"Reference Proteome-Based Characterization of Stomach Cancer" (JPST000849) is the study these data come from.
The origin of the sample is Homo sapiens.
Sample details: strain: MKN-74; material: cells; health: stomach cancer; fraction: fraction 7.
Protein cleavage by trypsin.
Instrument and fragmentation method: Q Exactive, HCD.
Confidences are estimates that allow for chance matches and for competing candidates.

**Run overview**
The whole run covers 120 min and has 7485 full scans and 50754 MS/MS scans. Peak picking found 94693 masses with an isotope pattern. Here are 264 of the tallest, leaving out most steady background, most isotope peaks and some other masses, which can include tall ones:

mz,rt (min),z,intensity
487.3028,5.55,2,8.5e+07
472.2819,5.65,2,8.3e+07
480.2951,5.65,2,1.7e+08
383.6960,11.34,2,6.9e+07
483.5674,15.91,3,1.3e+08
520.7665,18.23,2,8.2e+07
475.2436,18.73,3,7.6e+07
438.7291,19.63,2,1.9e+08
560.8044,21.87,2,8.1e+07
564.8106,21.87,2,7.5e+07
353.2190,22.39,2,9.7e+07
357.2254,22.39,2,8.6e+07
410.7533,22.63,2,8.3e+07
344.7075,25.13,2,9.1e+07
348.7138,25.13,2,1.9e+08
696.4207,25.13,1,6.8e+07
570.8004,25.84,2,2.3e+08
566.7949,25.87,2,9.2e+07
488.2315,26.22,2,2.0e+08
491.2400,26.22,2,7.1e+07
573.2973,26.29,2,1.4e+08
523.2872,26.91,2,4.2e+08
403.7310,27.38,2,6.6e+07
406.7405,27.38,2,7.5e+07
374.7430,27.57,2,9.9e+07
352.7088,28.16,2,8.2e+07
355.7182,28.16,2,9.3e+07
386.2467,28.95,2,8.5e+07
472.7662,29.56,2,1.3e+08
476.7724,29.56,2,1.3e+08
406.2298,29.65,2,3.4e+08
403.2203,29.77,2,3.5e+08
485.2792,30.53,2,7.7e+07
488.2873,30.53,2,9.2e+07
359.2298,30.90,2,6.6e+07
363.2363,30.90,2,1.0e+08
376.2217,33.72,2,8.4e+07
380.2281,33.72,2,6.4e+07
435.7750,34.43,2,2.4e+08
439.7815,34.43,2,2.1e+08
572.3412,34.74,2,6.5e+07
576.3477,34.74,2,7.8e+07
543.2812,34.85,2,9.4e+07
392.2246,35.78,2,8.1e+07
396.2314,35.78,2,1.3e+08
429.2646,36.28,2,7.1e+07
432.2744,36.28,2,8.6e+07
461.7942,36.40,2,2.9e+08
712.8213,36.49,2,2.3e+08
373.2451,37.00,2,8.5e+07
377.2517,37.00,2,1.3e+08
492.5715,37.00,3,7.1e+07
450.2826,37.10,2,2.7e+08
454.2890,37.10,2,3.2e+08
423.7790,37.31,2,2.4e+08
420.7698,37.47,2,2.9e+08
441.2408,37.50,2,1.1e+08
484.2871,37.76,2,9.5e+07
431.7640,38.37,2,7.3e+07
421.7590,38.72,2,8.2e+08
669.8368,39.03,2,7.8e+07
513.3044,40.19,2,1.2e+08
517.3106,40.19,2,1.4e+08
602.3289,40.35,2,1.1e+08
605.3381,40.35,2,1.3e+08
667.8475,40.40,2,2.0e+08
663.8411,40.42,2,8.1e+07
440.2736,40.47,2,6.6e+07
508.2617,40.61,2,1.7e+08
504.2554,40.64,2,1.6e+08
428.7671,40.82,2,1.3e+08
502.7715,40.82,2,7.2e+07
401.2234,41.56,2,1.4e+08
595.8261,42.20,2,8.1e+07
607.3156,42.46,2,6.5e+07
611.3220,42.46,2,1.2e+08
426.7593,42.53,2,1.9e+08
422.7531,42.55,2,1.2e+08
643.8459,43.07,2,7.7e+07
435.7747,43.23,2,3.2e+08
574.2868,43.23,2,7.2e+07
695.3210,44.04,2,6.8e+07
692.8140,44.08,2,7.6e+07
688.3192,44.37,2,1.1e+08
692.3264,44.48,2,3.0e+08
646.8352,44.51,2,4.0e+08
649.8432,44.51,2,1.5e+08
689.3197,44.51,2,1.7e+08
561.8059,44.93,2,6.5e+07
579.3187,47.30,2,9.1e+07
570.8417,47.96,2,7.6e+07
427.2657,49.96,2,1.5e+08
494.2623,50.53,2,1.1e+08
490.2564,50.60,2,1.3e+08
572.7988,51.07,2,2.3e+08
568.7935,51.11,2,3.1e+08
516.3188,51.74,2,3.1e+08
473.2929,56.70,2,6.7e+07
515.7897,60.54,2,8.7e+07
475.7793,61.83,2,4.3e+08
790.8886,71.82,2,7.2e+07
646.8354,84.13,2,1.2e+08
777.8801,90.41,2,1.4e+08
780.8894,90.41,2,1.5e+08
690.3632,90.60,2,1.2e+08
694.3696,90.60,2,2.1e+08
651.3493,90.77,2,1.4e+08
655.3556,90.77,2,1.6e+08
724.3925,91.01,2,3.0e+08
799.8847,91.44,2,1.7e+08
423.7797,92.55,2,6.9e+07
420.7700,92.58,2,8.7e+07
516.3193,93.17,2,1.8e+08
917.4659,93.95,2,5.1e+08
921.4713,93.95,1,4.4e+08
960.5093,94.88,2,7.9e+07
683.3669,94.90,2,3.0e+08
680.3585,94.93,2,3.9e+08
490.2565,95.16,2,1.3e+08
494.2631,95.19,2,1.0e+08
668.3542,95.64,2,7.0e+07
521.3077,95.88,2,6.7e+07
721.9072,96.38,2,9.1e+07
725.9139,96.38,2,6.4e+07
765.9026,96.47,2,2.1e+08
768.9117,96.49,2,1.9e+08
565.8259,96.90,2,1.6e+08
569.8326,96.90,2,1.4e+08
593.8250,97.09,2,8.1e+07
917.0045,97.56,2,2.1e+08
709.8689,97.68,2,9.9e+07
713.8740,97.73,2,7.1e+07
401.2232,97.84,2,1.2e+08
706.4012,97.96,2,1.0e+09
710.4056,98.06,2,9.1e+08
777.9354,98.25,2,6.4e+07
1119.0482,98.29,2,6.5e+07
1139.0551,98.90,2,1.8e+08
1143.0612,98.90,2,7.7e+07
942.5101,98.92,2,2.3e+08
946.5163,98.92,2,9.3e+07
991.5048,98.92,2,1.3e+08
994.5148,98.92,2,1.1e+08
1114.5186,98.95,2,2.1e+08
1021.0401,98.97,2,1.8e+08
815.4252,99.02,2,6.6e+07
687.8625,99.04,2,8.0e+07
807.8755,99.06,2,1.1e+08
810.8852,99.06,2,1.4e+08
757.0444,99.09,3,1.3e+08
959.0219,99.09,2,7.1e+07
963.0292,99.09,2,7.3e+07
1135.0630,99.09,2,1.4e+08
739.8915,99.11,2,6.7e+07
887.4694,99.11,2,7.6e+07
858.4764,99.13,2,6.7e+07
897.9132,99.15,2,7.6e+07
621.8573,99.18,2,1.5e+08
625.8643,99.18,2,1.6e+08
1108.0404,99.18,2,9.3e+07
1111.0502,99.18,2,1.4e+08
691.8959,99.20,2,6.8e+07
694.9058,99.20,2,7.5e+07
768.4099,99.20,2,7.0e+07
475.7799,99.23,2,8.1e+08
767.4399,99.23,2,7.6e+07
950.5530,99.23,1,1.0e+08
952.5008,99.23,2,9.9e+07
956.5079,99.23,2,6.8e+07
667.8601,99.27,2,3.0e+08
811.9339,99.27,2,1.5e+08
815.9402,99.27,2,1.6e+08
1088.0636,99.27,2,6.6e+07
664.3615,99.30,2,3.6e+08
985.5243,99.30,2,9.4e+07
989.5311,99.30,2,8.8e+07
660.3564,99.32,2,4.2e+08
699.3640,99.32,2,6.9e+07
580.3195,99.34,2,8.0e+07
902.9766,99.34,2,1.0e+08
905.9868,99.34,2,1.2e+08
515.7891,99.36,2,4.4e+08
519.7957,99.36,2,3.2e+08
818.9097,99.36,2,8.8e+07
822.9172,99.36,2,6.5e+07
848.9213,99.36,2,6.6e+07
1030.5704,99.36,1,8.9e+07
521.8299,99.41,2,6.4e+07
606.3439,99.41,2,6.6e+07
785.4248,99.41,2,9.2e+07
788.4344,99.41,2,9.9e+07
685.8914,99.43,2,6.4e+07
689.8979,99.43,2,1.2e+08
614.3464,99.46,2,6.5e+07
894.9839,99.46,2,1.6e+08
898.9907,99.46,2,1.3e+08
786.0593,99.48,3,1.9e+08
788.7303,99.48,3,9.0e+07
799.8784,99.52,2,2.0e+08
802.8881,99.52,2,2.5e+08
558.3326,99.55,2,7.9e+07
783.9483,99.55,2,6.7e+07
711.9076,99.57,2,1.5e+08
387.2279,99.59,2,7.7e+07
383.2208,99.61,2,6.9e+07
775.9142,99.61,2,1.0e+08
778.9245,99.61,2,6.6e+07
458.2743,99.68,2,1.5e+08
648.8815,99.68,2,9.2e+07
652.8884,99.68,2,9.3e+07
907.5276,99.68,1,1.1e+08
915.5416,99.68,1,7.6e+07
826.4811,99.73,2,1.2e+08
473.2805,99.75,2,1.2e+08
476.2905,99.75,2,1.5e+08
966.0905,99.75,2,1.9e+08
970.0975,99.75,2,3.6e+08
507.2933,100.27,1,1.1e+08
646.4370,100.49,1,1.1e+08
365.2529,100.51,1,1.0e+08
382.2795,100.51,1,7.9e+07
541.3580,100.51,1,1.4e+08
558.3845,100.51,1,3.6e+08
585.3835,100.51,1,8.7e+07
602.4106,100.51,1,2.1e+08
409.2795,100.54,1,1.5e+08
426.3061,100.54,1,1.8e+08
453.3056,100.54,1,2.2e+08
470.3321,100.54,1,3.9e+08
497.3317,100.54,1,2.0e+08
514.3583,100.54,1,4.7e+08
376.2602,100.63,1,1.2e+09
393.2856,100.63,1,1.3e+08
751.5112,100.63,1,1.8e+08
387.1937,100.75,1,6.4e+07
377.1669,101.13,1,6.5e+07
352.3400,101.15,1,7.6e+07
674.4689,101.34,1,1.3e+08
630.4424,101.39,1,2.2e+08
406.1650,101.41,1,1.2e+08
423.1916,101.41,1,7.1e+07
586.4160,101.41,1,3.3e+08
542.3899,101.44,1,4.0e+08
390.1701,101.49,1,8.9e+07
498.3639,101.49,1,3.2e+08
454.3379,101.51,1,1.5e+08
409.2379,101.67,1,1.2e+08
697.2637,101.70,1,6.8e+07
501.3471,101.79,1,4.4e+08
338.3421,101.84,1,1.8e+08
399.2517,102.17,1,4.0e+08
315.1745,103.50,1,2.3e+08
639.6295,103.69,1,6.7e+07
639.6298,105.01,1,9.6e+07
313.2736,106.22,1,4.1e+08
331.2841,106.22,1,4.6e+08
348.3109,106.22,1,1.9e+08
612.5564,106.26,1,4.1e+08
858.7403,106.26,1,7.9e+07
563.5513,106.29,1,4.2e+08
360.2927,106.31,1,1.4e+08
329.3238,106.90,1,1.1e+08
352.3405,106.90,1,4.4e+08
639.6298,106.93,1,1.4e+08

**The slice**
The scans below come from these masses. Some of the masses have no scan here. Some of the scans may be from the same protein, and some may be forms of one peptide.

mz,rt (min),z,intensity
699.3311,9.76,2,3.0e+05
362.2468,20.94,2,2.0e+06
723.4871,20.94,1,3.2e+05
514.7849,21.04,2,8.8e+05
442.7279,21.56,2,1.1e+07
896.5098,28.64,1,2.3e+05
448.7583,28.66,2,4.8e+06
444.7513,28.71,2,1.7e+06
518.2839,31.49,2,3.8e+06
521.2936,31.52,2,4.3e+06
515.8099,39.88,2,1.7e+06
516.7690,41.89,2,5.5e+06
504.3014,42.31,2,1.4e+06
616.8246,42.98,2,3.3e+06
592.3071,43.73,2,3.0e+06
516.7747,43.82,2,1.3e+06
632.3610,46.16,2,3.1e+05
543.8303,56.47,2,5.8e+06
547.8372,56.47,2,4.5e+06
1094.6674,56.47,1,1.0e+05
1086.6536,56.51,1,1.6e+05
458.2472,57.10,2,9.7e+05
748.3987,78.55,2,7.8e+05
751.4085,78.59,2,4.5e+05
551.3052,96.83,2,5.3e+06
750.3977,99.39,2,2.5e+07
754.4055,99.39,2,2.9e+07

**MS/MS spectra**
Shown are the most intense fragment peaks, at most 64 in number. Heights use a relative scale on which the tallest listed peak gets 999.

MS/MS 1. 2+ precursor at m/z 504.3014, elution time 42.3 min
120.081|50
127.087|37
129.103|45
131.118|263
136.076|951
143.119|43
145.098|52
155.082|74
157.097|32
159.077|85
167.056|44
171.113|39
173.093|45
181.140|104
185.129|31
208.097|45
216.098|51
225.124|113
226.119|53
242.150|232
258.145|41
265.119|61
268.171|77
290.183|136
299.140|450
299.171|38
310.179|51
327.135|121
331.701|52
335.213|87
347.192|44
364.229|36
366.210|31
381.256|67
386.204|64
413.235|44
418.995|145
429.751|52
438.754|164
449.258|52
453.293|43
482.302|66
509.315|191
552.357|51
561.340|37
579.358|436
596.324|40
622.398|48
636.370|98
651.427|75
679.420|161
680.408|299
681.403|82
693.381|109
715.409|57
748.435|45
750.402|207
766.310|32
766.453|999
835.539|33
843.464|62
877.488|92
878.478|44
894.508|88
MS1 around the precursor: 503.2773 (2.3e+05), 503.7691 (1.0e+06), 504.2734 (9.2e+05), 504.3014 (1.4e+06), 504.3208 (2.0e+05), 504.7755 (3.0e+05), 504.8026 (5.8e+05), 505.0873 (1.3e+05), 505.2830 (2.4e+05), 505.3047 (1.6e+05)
Candidate: IQSGLGALSR(+6.02), firm
What each peak is: 766.45 y8+ | 242.15 b2+ | 509.32 y5+ | 438.75 y9-H2O++ | 679.42 y7+ | 225.12 b2-NH3+ | 181.14 y1+ | 877.49 y9-NH3+ | 894.51 y9+ | 268.17 y2+ | 381.26 y3+ | 386.20 b4+ | 331.70 y7-NH3++ | 622.40 y6+ | 748.44 y8-H2O+ | 258.15 internal-SGL | 299.17 internal-GLGA | 364.23 y3-NH3+

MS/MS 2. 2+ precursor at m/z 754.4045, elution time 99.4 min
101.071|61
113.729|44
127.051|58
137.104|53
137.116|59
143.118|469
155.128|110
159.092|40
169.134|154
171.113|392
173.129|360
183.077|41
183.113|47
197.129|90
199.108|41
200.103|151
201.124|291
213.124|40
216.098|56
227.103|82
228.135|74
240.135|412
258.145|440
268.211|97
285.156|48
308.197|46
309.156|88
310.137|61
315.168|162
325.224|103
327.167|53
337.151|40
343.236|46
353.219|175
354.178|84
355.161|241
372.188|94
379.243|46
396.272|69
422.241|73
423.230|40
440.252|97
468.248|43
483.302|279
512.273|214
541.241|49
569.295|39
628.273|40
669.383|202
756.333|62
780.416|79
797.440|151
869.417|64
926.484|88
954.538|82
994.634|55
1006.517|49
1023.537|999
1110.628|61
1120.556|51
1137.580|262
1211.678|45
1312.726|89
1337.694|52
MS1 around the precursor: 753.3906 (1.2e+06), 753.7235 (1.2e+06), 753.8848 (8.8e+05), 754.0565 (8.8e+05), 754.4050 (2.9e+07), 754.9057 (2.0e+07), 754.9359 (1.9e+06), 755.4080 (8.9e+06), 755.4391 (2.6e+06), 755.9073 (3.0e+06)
Candidate: GISLNPEQWSQLK(+8.01), firm
What each peak is: 1023.54 y8+ | 143.12 a2+ | 258.15 b3+ | 240.14 b3-H2O+ | 171.11 b2+ | 173.13 internal-IS-CO | 201.12 internal-IS | 483.30 y4+ | 1137.58 y9+ | 355.16 internal-PEQ | 512.27 y8++ | 669.38 y5+ | 353.22 b4-H2O+ | 315.17 internal-SLN | 797.44 y6+ | 155.13 y1+ | 268.21 y2+ | 926.48 y7+ | 227.10 internal-PE | 780.42 y6-NH3+ | 228.14 internal-LN | 396.27 y3+ | 756.33 internal-PEQWSQ | 101.07 imm(Q) | 137.12 y1-H2O+ | 216.10 internal-SQ | 1337.69 y11+ | 1120.56 y9-NH3+ | 541.24 internal-PEQW | 1006.52 y8-NH3+ | 183.11 internal-IS-H2O | 379.24 y3-NH3+ | 468.25 b5-NH3+ | 199.11 internal-PE-CO | 628.27 internal-PEQWS | 159.09 imm(W) | 337.15 internal-PEQ-H2O | 569.30 y9++

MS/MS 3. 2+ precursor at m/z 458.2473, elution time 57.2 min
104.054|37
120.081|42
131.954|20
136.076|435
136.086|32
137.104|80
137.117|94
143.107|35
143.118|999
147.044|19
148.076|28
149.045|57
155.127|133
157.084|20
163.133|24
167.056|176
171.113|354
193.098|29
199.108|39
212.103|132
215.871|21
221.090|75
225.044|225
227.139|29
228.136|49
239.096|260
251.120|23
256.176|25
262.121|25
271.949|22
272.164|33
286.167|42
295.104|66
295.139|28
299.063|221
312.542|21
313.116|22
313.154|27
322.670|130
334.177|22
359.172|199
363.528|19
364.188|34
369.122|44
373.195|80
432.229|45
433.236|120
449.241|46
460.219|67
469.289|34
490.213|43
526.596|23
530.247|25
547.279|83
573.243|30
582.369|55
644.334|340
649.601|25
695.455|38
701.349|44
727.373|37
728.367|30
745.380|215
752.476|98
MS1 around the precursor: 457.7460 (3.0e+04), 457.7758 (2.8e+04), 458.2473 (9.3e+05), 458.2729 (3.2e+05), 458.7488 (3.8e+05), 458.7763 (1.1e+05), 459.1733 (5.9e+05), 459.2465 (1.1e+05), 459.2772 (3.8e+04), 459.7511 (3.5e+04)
Candidate: GITPNFMK(+8.01), firm
What each peak is: 143.12 a2+ | 171.11 b2+ | 644.33 y5+ | 745.38 y6+ | 359.17 internal-PNF | 155.13 y1+ | 212.10 internal-PN | 322.67 y5++ | 433.24 y3+ | 137.12 y1-H2O+ | 547.28 y4+ | 373.20 y6++ | 460.22 internal-TPNF | 449.24 prec-H2O++ | 490.21 internal-PNFM | 120.08 imm(F) | 286.17 y2+ | 199.11 internal-TP | 727.37 y6-H2O+ | 104.05 imm(M) | 364.19 y6-H2O++ | 272.16 b3+ | 295.14 internal-TPN-H2O | 313.15 internal-TPN | 262.12 internal-NF

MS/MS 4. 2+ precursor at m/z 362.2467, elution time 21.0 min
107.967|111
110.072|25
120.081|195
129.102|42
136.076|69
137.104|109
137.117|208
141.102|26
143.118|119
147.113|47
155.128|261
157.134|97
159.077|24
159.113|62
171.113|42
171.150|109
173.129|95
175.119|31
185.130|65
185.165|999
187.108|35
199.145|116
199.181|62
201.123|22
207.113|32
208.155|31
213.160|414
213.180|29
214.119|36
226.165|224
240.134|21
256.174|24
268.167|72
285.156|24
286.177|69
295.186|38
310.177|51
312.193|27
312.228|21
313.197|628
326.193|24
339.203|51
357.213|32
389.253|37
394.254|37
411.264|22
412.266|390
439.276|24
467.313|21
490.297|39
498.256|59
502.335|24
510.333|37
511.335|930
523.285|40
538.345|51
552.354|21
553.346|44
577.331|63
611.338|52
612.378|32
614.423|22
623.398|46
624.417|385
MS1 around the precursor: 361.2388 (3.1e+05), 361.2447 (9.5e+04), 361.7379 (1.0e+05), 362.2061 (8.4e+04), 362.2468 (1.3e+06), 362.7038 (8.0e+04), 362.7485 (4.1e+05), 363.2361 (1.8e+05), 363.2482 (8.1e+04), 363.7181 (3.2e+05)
Candidate: VLVVSAK(+8.01), firm
What each peak is: 185.17 a2+ | 511.34 y5+ | 313.20 y3+ | 213.16 b2+ | 412.27 y4+ | 624.42 y6+ | 155.13 y1+ | 226.17 y2+ | 137.12 y1-H2O+ | 199.15 internal-VV | 171.15 internal-VV-CO | 268.17 internal-VVS-H2O | 286.18 internal-VVS | 159.11 internal-VS-CO | 295.19 y3-H2O+ | 394.25 y4-H2O+ | 187.11 internal-VS | 357.21 internal-VVSA | 208.16 y2-H2O+ | 159.08 internal-SA | 256.17 y5++ | 312.23 b3+

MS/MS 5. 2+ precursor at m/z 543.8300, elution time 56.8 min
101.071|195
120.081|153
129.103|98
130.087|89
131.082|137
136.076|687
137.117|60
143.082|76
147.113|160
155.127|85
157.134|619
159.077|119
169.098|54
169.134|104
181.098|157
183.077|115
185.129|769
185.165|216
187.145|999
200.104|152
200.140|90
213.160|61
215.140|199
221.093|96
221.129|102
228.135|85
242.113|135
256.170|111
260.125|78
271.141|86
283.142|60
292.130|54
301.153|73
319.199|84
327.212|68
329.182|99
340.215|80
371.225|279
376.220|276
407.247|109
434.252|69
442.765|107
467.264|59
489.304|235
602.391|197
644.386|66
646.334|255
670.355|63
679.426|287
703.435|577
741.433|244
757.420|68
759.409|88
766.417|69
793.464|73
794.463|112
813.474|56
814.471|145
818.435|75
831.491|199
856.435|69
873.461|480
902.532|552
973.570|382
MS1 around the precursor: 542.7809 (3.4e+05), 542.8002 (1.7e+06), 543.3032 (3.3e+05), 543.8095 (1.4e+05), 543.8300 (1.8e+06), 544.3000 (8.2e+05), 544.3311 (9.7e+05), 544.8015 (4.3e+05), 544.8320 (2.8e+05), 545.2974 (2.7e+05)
Candidate: IAAQTLLGTAK, firm
What each peak is: 187.15 internal-TL-CO | 185.13 b2+ | 157.13 a2+ | 703.44 y7+ | 902.53 y9+ | 973.57 y10+ | 376.22 y4+ | 489.30 y5+ | 215.14 internal-TL | 831.49 y8+ | 602.39 y6+ | 101.07 imm(Q) | 147.11 y1+ | 200.10 internal-AQ | 814.47 y8-NH3+ | 131.08 internal-GT-CO | 159.08 internal-GT | 256.17 b3+ | 407.25 y8-H2O++ | 442.77 y9-H2O++ | 129.10 y1-H2O+ | 200.14 y2-H2O+ | 130.09 y1-NH3+ | 271.14 internal-AAQ | 319.20 y3+ | 143.08 internal-AA | 301.15 internal-AQT | 283.14 internal-AQT-H2O | 467.26 b5-H2O+

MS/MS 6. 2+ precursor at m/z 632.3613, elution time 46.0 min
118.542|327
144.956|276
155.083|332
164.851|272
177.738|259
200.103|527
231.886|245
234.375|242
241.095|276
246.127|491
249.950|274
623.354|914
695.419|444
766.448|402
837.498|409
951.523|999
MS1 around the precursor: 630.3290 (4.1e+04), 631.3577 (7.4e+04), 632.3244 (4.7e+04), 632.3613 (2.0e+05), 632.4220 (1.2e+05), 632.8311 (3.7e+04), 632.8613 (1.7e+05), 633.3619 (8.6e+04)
Candidate: QAINAALTQATR(+6.02), good
What each peak is: 951.52 y9+ | 623.35 prec-H2O++ | 200.10 b2+ | 695.42 y6+ | 837.50 y8+ | 766.45 y7+

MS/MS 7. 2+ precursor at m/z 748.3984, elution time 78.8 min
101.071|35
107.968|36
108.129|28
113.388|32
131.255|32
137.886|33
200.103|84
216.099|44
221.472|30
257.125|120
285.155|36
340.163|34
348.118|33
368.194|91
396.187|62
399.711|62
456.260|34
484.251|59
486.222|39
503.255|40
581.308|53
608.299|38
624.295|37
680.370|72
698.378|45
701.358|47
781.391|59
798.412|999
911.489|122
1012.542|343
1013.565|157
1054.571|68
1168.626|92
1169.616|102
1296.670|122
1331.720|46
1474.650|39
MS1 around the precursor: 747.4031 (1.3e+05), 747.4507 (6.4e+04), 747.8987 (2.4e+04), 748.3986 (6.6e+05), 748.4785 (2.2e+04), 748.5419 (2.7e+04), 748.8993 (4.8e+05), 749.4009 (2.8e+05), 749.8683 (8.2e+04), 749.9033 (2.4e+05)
Candidate: AQGAGVTLPPTPSGSR, firm
What each peak is: 798.41 y8+ | 1012.54 y10+ | 911.49 y9+ | 1296.67 y14+ | 257.13 b3+ | 1168.63 y12+ | 200.10 b2+ | 680.37 b8-H2O+ | 399.71 y8++ | 781.39 y8-NH3+ | 484.25 b6+ | 701.36 y7+ | 698.38 b8+ | 503.26 y5+ | 486.22 y5-NH3+ | 285.16 internal-GAGV | 101.07 imm(Q) | 456.26 y9++

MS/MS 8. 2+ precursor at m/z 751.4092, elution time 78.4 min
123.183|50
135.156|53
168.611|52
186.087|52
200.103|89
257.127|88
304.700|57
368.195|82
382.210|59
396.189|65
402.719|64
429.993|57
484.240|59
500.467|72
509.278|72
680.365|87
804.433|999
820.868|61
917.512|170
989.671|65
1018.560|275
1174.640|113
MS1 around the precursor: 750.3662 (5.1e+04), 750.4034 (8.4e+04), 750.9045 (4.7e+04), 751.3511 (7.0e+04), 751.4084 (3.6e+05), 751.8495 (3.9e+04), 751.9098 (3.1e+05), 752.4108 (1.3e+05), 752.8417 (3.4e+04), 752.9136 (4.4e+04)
Against scan 7, the neutral mass is about 6.02 Da heavier. Shared peaks include scan 7's b2+ and b3+. Moved by the same mass, divided by the ion's charge: scan 7's y5+ to 509.28, y8+ to 804.43, y8++ to 402.72, y9+ to 917.51, y10+ to 1018.56.
Candidate: AQGAGVTLPPTPSGSR(+6.02), good
What each peak is: 804.43 y8+ | 1018.56 y10+ | 917.51 y9+ | 1174.64 y12+ | 200.10 b2+ | 257.13 b3+ | 680.37 b8-H2O+ | 509.28 y5+ | 402.72 y8++ | 186.09 internal-QG

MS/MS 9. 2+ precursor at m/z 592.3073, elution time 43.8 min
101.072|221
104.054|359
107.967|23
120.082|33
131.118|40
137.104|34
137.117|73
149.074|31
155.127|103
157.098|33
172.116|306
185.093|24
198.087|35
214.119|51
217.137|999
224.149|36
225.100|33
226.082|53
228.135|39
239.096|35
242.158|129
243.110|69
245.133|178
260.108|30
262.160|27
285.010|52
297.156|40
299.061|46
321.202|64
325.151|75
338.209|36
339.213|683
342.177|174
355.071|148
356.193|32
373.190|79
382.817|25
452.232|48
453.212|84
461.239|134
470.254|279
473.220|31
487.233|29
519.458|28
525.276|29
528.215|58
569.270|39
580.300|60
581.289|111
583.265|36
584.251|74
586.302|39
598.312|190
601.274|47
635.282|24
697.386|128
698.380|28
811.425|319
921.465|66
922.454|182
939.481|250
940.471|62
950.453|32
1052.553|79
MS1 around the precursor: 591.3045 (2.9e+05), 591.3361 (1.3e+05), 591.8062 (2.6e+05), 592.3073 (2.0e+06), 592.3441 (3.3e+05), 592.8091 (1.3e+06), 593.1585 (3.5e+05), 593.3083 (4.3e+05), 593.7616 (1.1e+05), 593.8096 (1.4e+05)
Candidate: MLQNVQMPSK(+8.01), firm
What each peak is: 217.14 a2+ | 339.21 y3+ | 104.05 imm(M) | 811.43 y7+ | 470.25 y4+ | 939.48 y8+ | 101.07 imm(Q) | 598.31 y5+ | 922.45 y8-NH3+ | 245.13 b2+ | 342.18 internal-QNV | 461.24 y8-H2O++ | 242.16 y2+ | 697.39 y6+ | 581.29 y5-NH3+ | 155.13 y1+ | 373.19 b3+ | 137.12 y1-H2O+ | 243.11 internal-QN | 921.47 y8-H2O+ | 321.20 y3-H2O+ | 580.30 y5-H2O+ | 214.12 internal-NV | 569.27 b5-NH3+ | 228.14 internal-VQ | 586.30 b5+ | 224.15 y2-H2O+ | 157.10 internal-PS-CO | 356.19 internal-LQN | 473.22 internal-NVQM | 260.11 internal-QM | 487.23 b4+ | 185.09 internal-PS

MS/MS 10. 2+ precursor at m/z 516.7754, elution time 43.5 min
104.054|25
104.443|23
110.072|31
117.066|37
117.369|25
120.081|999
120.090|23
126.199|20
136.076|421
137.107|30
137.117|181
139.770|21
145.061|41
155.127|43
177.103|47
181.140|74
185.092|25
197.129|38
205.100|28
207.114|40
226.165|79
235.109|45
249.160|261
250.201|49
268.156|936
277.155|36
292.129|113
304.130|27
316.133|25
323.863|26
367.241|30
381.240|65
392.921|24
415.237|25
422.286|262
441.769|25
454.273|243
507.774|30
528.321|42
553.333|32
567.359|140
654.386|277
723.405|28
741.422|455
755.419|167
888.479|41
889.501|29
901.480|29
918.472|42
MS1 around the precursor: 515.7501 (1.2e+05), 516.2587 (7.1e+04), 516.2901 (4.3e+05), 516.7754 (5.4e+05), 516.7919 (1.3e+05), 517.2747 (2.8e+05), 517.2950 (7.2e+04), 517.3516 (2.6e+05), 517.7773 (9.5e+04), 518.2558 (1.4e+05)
Candidate: SGFSSISVSR(+6.02), firm
What each peak is: 120.08 imm(F) | 741.42 y7+ | 654.39 y6+ | 454.27 y4+ | 567.36 y5+ | 292.13 b3+ | 181.14 y1+ | 177.10 internal-GF-CO | 235.11 internal-FS | 145.06 b2+ | 207.11 internal-FS-CO | 117.07 a2+ | 367.24 y3+ | 507.77 prec-H2O++ | 723.41 y7-H2O+ | 205.10 internal-GF

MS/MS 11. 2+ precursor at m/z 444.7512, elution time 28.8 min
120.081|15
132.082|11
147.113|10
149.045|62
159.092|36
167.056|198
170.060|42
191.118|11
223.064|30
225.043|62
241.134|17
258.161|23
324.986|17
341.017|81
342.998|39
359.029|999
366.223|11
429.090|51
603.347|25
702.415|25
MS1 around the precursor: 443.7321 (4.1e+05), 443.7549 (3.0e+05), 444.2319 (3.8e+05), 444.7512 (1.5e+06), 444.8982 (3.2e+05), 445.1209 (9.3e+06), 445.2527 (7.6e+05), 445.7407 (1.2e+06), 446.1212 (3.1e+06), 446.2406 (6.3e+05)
Candidate: WVNQTLK, good
What each peak is: 159.09 imm(W) | 603.35 y5+ | 702.42 y6+ | 258.16 a2+ | 147.11 y1+

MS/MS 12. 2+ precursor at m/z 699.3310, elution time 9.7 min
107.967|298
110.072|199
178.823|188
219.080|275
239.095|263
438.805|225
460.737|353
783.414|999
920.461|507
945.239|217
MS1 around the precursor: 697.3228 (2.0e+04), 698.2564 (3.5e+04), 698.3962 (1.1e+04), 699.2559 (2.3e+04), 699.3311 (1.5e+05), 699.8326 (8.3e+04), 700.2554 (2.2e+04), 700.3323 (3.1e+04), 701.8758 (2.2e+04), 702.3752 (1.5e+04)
Candidate: SMTSAHGSASVNSR(+6.02), tentative
What each peak is: 783.41 y8+ | 920.46 y9+ | 460.74 y9++ | 219.08 b2+ | 110.07 imm(H)

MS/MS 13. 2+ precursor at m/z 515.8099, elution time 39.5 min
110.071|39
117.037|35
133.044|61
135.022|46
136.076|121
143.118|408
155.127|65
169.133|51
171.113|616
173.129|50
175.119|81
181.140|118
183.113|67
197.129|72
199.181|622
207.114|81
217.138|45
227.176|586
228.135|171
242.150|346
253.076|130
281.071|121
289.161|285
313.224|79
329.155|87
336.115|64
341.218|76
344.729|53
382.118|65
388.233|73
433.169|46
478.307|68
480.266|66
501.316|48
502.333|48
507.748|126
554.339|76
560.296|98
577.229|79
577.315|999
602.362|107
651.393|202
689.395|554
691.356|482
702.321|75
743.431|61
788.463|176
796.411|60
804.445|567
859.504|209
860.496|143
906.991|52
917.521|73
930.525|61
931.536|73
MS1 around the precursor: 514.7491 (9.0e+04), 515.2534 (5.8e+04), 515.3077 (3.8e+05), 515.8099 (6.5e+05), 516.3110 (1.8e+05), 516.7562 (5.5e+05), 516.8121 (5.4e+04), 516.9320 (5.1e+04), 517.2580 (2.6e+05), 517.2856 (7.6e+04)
Candidate: LLLNPGNQR(+6.02), good
What each peak is: 577.32 y5+ | 199.18 a2+ | 227.18 b2+ | 804.45 y7+ | 691.36 y6+ | 289.16 y5++ | 228.14 internal-LN | 181.14 y1+ | 560.30 y5-NH3+ | 917.52 y8+ | 480.27 y4+
Likely co-fragmented peptide: VAAVSTIVNR/2 at m/z 515.31, with 171.11 b2+ | 175.12 y1+ | 242.15 b3+ | 341.22 b4+ | 388.23 y3+ | 501.32 y4+ | 602.36 y5+ | 689.40 y6+ | 788.46 y7+ | 859.50 y8+

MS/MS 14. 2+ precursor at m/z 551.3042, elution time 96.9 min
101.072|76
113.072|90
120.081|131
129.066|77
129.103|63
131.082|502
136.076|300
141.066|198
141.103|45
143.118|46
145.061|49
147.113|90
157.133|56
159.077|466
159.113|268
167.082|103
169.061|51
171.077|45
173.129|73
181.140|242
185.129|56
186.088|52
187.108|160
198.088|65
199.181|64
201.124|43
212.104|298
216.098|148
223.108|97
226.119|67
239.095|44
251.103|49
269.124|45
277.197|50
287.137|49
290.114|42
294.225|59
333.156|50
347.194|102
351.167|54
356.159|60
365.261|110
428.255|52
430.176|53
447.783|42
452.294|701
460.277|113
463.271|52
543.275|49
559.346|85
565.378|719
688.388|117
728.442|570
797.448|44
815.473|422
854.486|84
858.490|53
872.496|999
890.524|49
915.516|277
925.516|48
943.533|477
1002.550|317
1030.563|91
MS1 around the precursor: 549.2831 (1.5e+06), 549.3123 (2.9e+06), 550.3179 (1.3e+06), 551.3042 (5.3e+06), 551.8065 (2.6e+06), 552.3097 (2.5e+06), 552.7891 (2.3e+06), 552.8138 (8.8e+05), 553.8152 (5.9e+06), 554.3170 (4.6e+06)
Candidate: ASAGSYISALR(+6.02), firm
What each peak is: 872.50 y8+ | 565.38 y5+ | 452.29 y4+ | 728.44 y6+ | 131.08 a2+ | 943.53 y9+ | 159.08 b2+ | 815.47 y7+ | 136.08 imm(Y) | 212.10 b3-H2O+ | 181.14 y1+ | 141.07 b2-H2O+ | 216.10 internal-SAG | 365.26 y3+ | 223.11 internal-SY-CO | 1030.56 y10+ | 854.49 y8-H2O+ | 129.07 internal-AG | 101.07 internal-AG-CO | 173.13 internal-IS-CO | 198.09 internal-SAG-H2O | 356.16 b5-H2O+ | 294.23 y2+ | 157.13 internal-AL-CO | 185.13 internal-AL | 277.20 y2-NH3+ | 251.10 internal-SY | 287.14 b4+ | 145.06 internal-GS | 925.52 y9-H2O+ | 269.12 b4-H2O+ | 201.12 internal-IS

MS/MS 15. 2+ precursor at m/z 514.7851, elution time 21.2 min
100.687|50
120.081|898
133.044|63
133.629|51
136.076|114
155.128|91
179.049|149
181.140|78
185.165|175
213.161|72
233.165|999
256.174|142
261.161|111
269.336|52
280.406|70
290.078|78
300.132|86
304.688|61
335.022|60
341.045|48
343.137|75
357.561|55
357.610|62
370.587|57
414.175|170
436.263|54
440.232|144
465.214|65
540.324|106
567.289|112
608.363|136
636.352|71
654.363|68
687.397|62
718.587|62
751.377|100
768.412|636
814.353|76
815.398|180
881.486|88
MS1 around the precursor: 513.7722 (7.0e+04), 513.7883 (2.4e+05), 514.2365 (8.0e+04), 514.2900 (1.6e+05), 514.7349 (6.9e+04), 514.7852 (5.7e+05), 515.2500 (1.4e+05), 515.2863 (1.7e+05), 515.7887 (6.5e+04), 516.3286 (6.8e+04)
Candidate: FINNNAVTK(+8.01), firm
What each peak is: 233.17 a2+ | 120.08 imm(F) | 768.41 y7+ | 414.18 internal-NNNA | 256.17 y2+ | 261.16 b2+ | 540.32 y5+ | 751.38 y7-NH3+ | 155.13 y1+ | 881.49 y8+ | 300.13 internal-NNA | 343.14 internal-NNN | 636.35 y6-H2O+ | 654.36 y6+

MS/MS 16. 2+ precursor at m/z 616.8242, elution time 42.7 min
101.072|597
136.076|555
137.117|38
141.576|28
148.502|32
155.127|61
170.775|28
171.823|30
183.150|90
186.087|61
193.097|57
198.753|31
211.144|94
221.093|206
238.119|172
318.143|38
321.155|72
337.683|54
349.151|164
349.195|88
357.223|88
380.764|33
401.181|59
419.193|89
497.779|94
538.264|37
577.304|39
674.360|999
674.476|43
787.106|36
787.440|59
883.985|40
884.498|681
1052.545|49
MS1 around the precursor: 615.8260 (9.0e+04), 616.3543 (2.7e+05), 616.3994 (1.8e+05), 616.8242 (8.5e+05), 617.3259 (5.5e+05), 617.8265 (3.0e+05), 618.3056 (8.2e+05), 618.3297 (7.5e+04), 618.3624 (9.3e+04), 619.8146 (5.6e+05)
Candidate: YGQPLPGYTTK(+8.01), firm
What each peak is: 674.36 y6+ | 884.50 y8+ | 101.07 imm(Q) | 136.08 imm(Y) | 221.09 b2+ | 349.15 b3+ | 211.14 internal-PL | 497.78 y9-H2O++ | 183.15 internal-PL-CO | 419.19 internal-PGYT | 357.22 y3+ | 321.16 a3+ | 186.09 internal-GQ | 155.13 y1+ | 787.44 y7+ | 193.10 a2+ | 337.68 y6++ | 1052.55 y10-NH3+ | 577.30 y5+ | 318.14 internal-PGY | 137.12 y1-H2O+

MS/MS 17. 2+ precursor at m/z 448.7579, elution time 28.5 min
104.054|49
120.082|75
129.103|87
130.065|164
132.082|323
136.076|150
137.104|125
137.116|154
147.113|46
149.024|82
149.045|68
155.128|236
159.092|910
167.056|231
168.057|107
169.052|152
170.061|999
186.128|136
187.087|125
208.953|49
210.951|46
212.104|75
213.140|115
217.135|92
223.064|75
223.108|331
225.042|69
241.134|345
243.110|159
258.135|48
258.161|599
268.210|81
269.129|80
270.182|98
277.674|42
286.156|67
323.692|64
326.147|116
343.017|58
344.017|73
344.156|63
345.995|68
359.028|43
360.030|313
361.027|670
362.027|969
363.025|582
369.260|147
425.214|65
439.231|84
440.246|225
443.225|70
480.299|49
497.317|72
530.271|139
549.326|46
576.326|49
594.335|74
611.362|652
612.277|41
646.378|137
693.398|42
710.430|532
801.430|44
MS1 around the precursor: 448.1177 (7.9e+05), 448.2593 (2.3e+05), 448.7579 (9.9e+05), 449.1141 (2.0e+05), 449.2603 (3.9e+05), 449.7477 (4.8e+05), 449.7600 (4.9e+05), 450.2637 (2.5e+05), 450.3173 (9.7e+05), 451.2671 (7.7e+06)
Against scan 11, the neutral mass is about 8.01 Da heavier. Moved by the same mass: scan 11's y1+ to 155.13, y5+ to 611.36, y6+ to 710.43.
Candidate: WVNQTLK(+8.01), firm
What each peak is: 159.09 imm(W) | 611.36 y5+ | 258.16 a2+ | 710.43 y6+ | 155.13 y1+ | 440.25 prec-NH3++ | 137.12 y1-H2O+ | 369.26 y3+ | 326.15 internal-NQT-H2O | 268.21 y2+ | 594.34 y5-NH3+ | 497.32 y4+ | 443.23 internal-VNQT | 286.16 b2+ | 344.16 internal-NQT | 693.40 y6-NH3+ | 612.28 b5-NH3+

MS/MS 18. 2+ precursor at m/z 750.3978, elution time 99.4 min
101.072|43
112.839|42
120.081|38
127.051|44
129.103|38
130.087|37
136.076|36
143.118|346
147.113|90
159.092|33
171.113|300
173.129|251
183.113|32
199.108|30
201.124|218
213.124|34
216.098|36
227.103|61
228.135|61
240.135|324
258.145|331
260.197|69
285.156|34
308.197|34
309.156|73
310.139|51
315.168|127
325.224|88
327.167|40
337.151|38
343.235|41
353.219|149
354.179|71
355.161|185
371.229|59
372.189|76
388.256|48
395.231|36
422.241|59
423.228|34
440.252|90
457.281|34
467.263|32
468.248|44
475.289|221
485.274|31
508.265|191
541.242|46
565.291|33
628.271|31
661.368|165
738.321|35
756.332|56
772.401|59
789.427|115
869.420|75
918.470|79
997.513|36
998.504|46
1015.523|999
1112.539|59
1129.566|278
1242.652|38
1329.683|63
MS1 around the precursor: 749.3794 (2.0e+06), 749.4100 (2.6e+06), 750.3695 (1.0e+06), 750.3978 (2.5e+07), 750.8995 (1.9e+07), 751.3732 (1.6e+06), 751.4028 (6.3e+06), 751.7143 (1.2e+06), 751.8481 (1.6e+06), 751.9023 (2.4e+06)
Relative to scan 2, the neutral mass is about 8.01 Da lighter. Shared peaks include scan 2's b2+ and b3+. Shifted by that mass: that scan's y1+ to 147.11, y2+ to 260.20, y3+ to 388.26, y4+ to 475.29, y5+ to 661.37.
Candidate: GISLNPEQWSQLK, firm
What each peak is: 1015.52 y8+ | 143.12 a2+ | 258.15 b3+ | 240.14 b3-H2O+ | 171.11 b2+ | 1129.57 y9+ | 173.13 internal-IS-CO | 475.29 y4+ | 201.12 internal-IS | 508.27 y8++ | 355.16 internal-PEQ | 661.37 y5+ | 353.22 b4-H2O+ | 315.17 internal-SLN | 789.43 y6+ | 147.11 y1+ | 918.47 y7+ | 260.20 y2+ | 1329.68 y11+ | 228.14 internal-LN | 227.10 internal-PE | 772.40 y6-NH3+ | 1112.54 b10+ | 371.23 b4+ | 756.33 internal-PEQWSQ | 388.26 y3+ | 998.50 y8-NH3+ | 541.24 internal-PEQW | 468.25 b5-NH3+ | 101.07 imm(Q) | 343.24 a4+ | 1242.65 y10+ | 337.15 internal-PEQ-H2O | 129.10 y1-H2O+ | 130.09 y1-NH3+ | 216.10 internal-SQ | 997.51 y8-H2O+ | 457.28 y4-H2O+ | 565.29 y9++ | 159.09 imm(W) | 467.26 b5-H2O+ | 183.11 internal-IS-H2O | 485.27 b5+ | 628.27 internal-PEQWS | 199.11 internal-PE-CO

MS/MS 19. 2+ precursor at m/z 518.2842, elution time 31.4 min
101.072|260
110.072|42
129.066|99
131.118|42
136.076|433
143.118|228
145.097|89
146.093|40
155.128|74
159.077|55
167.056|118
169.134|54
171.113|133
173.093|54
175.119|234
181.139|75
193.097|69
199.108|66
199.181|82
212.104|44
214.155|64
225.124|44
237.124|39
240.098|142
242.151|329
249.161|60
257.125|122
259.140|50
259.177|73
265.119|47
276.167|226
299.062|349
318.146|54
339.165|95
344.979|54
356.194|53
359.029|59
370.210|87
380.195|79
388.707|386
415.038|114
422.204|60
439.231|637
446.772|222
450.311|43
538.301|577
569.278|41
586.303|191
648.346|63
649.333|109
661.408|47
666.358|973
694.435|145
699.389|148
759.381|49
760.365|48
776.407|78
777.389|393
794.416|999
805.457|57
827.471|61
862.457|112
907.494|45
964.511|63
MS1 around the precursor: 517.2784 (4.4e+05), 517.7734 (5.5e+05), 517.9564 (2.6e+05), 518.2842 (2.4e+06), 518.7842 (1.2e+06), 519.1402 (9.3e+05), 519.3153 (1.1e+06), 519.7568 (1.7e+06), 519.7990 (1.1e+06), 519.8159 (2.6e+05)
Candidate: AGIQQVYTR, firm
What each peak is: 794.42 y6+ | 666.36 y5+ | 439.23 y3+ | 538.30 y4+ | 136.08 imm(Y) | 777.39 y6-NH3+ | 388.71 y6-H2O++ | 242.15 b3+ | 101.07 a2+ | 175.12 y1+ | 143.12 internal-GI-CO | 276.17 y2+ | 171.11 internal-GI | 257.13 internal-QQ | 649.33 y5-NH3+ | 129.07 b2+ | 370.21 b4+ | 776.41 y6-H2O+ | 214.16 a3+ | 648.35 y5-H2O+ | 422.20 y3-NH3+ | 356.19 internal-QQV | 259.14 y2-NH3+ | 265.12 internal-YT | 907.49 y7+ | 237.12 internal-YT-CO

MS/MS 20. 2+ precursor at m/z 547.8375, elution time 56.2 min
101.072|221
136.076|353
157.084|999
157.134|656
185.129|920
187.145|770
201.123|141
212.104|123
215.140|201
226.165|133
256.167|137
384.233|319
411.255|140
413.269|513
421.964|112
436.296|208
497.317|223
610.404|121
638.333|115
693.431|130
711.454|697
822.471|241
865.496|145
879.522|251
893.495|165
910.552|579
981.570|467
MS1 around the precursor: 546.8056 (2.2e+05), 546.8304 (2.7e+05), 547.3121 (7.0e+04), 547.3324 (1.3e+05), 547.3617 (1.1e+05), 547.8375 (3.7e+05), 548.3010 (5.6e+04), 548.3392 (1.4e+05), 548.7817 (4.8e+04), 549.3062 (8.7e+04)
Compared with scan 5, the neutral mass is about 8.01 Da heavier. The peaks in common include that scan's b2+ and b3+. Moved by the same mass: scan 5's y4+ to 384.23, y5+ to 497.32, y6+ to 610.40, y9+ to 910.55, y10+ to 981.57.
Candidate: IAAQTLLGTAK(+8.01), firm
What each peak is: 185.13 b2+ | 187.15 internal-TL-CO | 711.45 b7+ | 157.13 a2+ | 910.55 y9+ | 981.57 y10+ | 384.23 y4+ | 822.47 y8-NH3+ | 497.32 y5+ | 101.07 imm(Q) | 215.14 internal-TL | 411.26 y8-H2O++ | 256.17 b3+ | 226.17 y2+ | 693.43 b7-H2O+ | 610.40 y6+

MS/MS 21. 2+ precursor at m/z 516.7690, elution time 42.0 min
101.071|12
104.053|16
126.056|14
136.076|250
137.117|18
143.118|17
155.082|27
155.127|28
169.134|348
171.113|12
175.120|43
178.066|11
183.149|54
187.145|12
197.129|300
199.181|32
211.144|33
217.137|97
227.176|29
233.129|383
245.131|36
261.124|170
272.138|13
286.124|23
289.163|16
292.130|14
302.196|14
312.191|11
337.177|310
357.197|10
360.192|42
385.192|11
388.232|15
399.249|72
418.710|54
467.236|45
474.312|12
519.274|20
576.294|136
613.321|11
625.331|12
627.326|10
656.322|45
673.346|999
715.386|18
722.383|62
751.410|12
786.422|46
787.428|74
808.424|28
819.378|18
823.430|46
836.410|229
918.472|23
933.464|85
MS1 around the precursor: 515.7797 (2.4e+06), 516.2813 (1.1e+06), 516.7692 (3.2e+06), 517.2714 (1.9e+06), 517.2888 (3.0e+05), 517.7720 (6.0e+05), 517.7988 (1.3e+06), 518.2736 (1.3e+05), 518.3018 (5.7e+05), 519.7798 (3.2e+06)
Candidate: VPYPGMVNR, firm
What each peak is: 673.35 y6+ | 233.13 internal-PY-CO | 169.13 a2+ | 337.18 y6++ | 197.13 b2+ | 136.08 imm(Y) | 836.41 y7+ | 261.12 internal-PY | 576.29 y5+ | 933.46 y8+ | 418.71 y7++ | 656.32 y6-NH3+ | 467.24 y8++ | 175.12 y1+ | 360.19 b3+ | 155.08 internal-PG | 286.12 internal-PGM | 519.27 y4+ | 819.38 y7-NH3+ | 289.16 y2+ | 104.05 imm(M) | 388.23 y3+ | 272.14 y2-NH3+ | 385.19 internal-PGMV

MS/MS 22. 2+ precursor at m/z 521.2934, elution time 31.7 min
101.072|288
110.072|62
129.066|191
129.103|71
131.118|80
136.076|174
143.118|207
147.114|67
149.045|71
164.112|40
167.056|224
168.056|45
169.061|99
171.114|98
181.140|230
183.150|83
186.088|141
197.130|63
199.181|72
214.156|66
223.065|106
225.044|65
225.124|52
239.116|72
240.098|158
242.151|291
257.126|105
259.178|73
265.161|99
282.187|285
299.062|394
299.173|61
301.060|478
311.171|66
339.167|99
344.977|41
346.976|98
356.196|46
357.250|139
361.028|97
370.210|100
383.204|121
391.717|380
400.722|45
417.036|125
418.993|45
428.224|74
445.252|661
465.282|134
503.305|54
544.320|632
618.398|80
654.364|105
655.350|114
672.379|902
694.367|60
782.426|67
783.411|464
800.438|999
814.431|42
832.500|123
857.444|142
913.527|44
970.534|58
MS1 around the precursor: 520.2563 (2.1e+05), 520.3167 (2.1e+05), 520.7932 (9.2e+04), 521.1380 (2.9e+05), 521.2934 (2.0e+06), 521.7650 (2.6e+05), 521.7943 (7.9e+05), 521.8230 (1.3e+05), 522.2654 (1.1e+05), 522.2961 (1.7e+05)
Against scan 19, this peptide measures about 6.02 Da heavier. Recurring here: scan 19's b2+, b3+ and b4+. Moved by the same mass: scan 19's y1+ to 181.14, y2+ to 282.19, y3+ to 445.25, y4+ to 544.32, y5+ to 672.38.
Candidate: AGIQQVYTR(+6.02), firm
What each peak is: 800.44 y6+ | 672.38 y5+ | 445.25 y3+ | 544.32 y4+ | 783.41 y6-NH3+ | 391.72 y6-H2O++ | 242.15 b3+ | 101.07 a2+ | 282.19 y2+ | 181.14 y1+ | 143.12 internal-GI-CO | 129.07 b2+ | 136.08 imm(Y) | 655.35 y5-NH3+ | 654.36 y5-H2O+ | 257.13 internal-QQ | 370.21 b4+ | 265.16 y2-NH3+ | 171.11 internal-GI | 428.22 y3-NH3+ | 782.43 y6-H2O+ | 214.16 a3+ | 299.17 internal-GIQ | 970.53 y8+ | 356.20 internal-QQV | 400.72 y6++ | 913.53 y7+ | 164.11 y1-NH3+

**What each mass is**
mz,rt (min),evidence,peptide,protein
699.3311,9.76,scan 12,SMTSAHGSASVNSR(+6.02) (uncertain),"CEP170, if the peptide is right"
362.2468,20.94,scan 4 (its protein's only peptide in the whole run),VLVVSAK(+8.01),BOLA2 (rests on one peptide)
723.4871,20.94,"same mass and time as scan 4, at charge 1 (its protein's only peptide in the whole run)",VLVVSAK(+8.01),BOLA2 (rests on one peptide)
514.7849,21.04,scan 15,FINNNAVTK(+8.01),CUL1
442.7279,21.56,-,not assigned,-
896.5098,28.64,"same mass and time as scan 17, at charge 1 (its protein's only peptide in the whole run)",WVNQTLK(+8.01),PLS1 (rests on one peptide)
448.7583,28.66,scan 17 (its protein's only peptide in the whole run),WVNQTLK(+8.01),PLS1 (rests on one peptide)
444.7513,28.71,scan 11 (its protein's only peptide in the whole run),WVNQTLK,PLS1 (rests on one peptide)
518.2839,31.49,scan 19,AGIQQVYTR,CUL1
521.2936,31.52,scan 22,AGIQQVYTR(+6.02),CUL1
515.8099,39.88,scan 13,LLLNPGNQR(+6.02),YES1
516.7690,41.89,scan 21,VPYPGMVNR,YES1 (or a close relative)
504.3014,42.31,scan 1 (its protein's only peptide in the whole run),IQSGLGALSR(+6.02),CAVIN3 (rests on one peptide)
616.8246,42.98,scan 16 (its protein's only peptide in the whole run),YGQPLPGYTTK(+8.01),IGFBP3 (rests on one peptide)
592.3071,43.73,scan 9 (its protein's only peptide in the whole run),MLQNVQMPSK(+8.01),DPP4 (rests on one peptide)
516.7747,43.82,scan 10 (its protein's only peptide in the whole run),SGFSSISVSR(+6.02),"KRT6C (or a close relative), a contaminant (rests on one peptide)"
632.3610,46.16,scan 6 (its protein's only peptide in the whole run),QAINAALTQATR(+6.02),CDHR2 (rests on one peptide)
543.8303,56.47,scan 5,IAAQTLLGTAK,PYCR3
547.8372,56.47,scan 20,IAAQTLLGTAK(+8.01),PYCR3
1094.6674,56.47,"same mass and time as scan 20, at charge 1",IAAQTLLGTAK(+8.01),PYCR3
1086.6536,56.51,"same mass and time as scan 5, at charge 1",IAAQTLLGTAK,PYCR3
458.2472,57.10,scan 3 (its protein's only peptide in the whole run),GITPNFMK(+8.01),SLC25A24 (rests on one peptide)
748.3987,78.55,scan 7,AQGAGVTLPPTPSGSR,PDXDC1
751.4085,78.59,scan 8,AQGAGVTLPPTPSGSR(+6.02),PDXDC1
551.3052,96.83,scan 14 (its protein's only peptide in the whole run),ASAGSYISALR(+6.02),PSMB8 (rests on one peptide)
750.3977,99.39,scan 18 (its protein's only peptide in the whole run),GISLNPEQWSQLK,SUB1 (rests on one peptide)
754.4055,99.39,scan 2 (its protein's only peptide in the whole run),GISLNPEQWSQLK(+8.01),SUB1 (rests on one peptide)

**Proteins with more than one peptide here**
- Scans 13 and 21: 2 peptides of Tyrosine-protein kinase Yes (YES1, P07947). These scans cover residues 171-179 and 471-479 of its 543 residues. 1 of the peptides could also come from a close relative.
- Scans 15, 19 and 22: 2 peptides of Cullin-1 (CUL1, Q13616). These scans cover residues 26-34 and 402-410 of its 776 residues.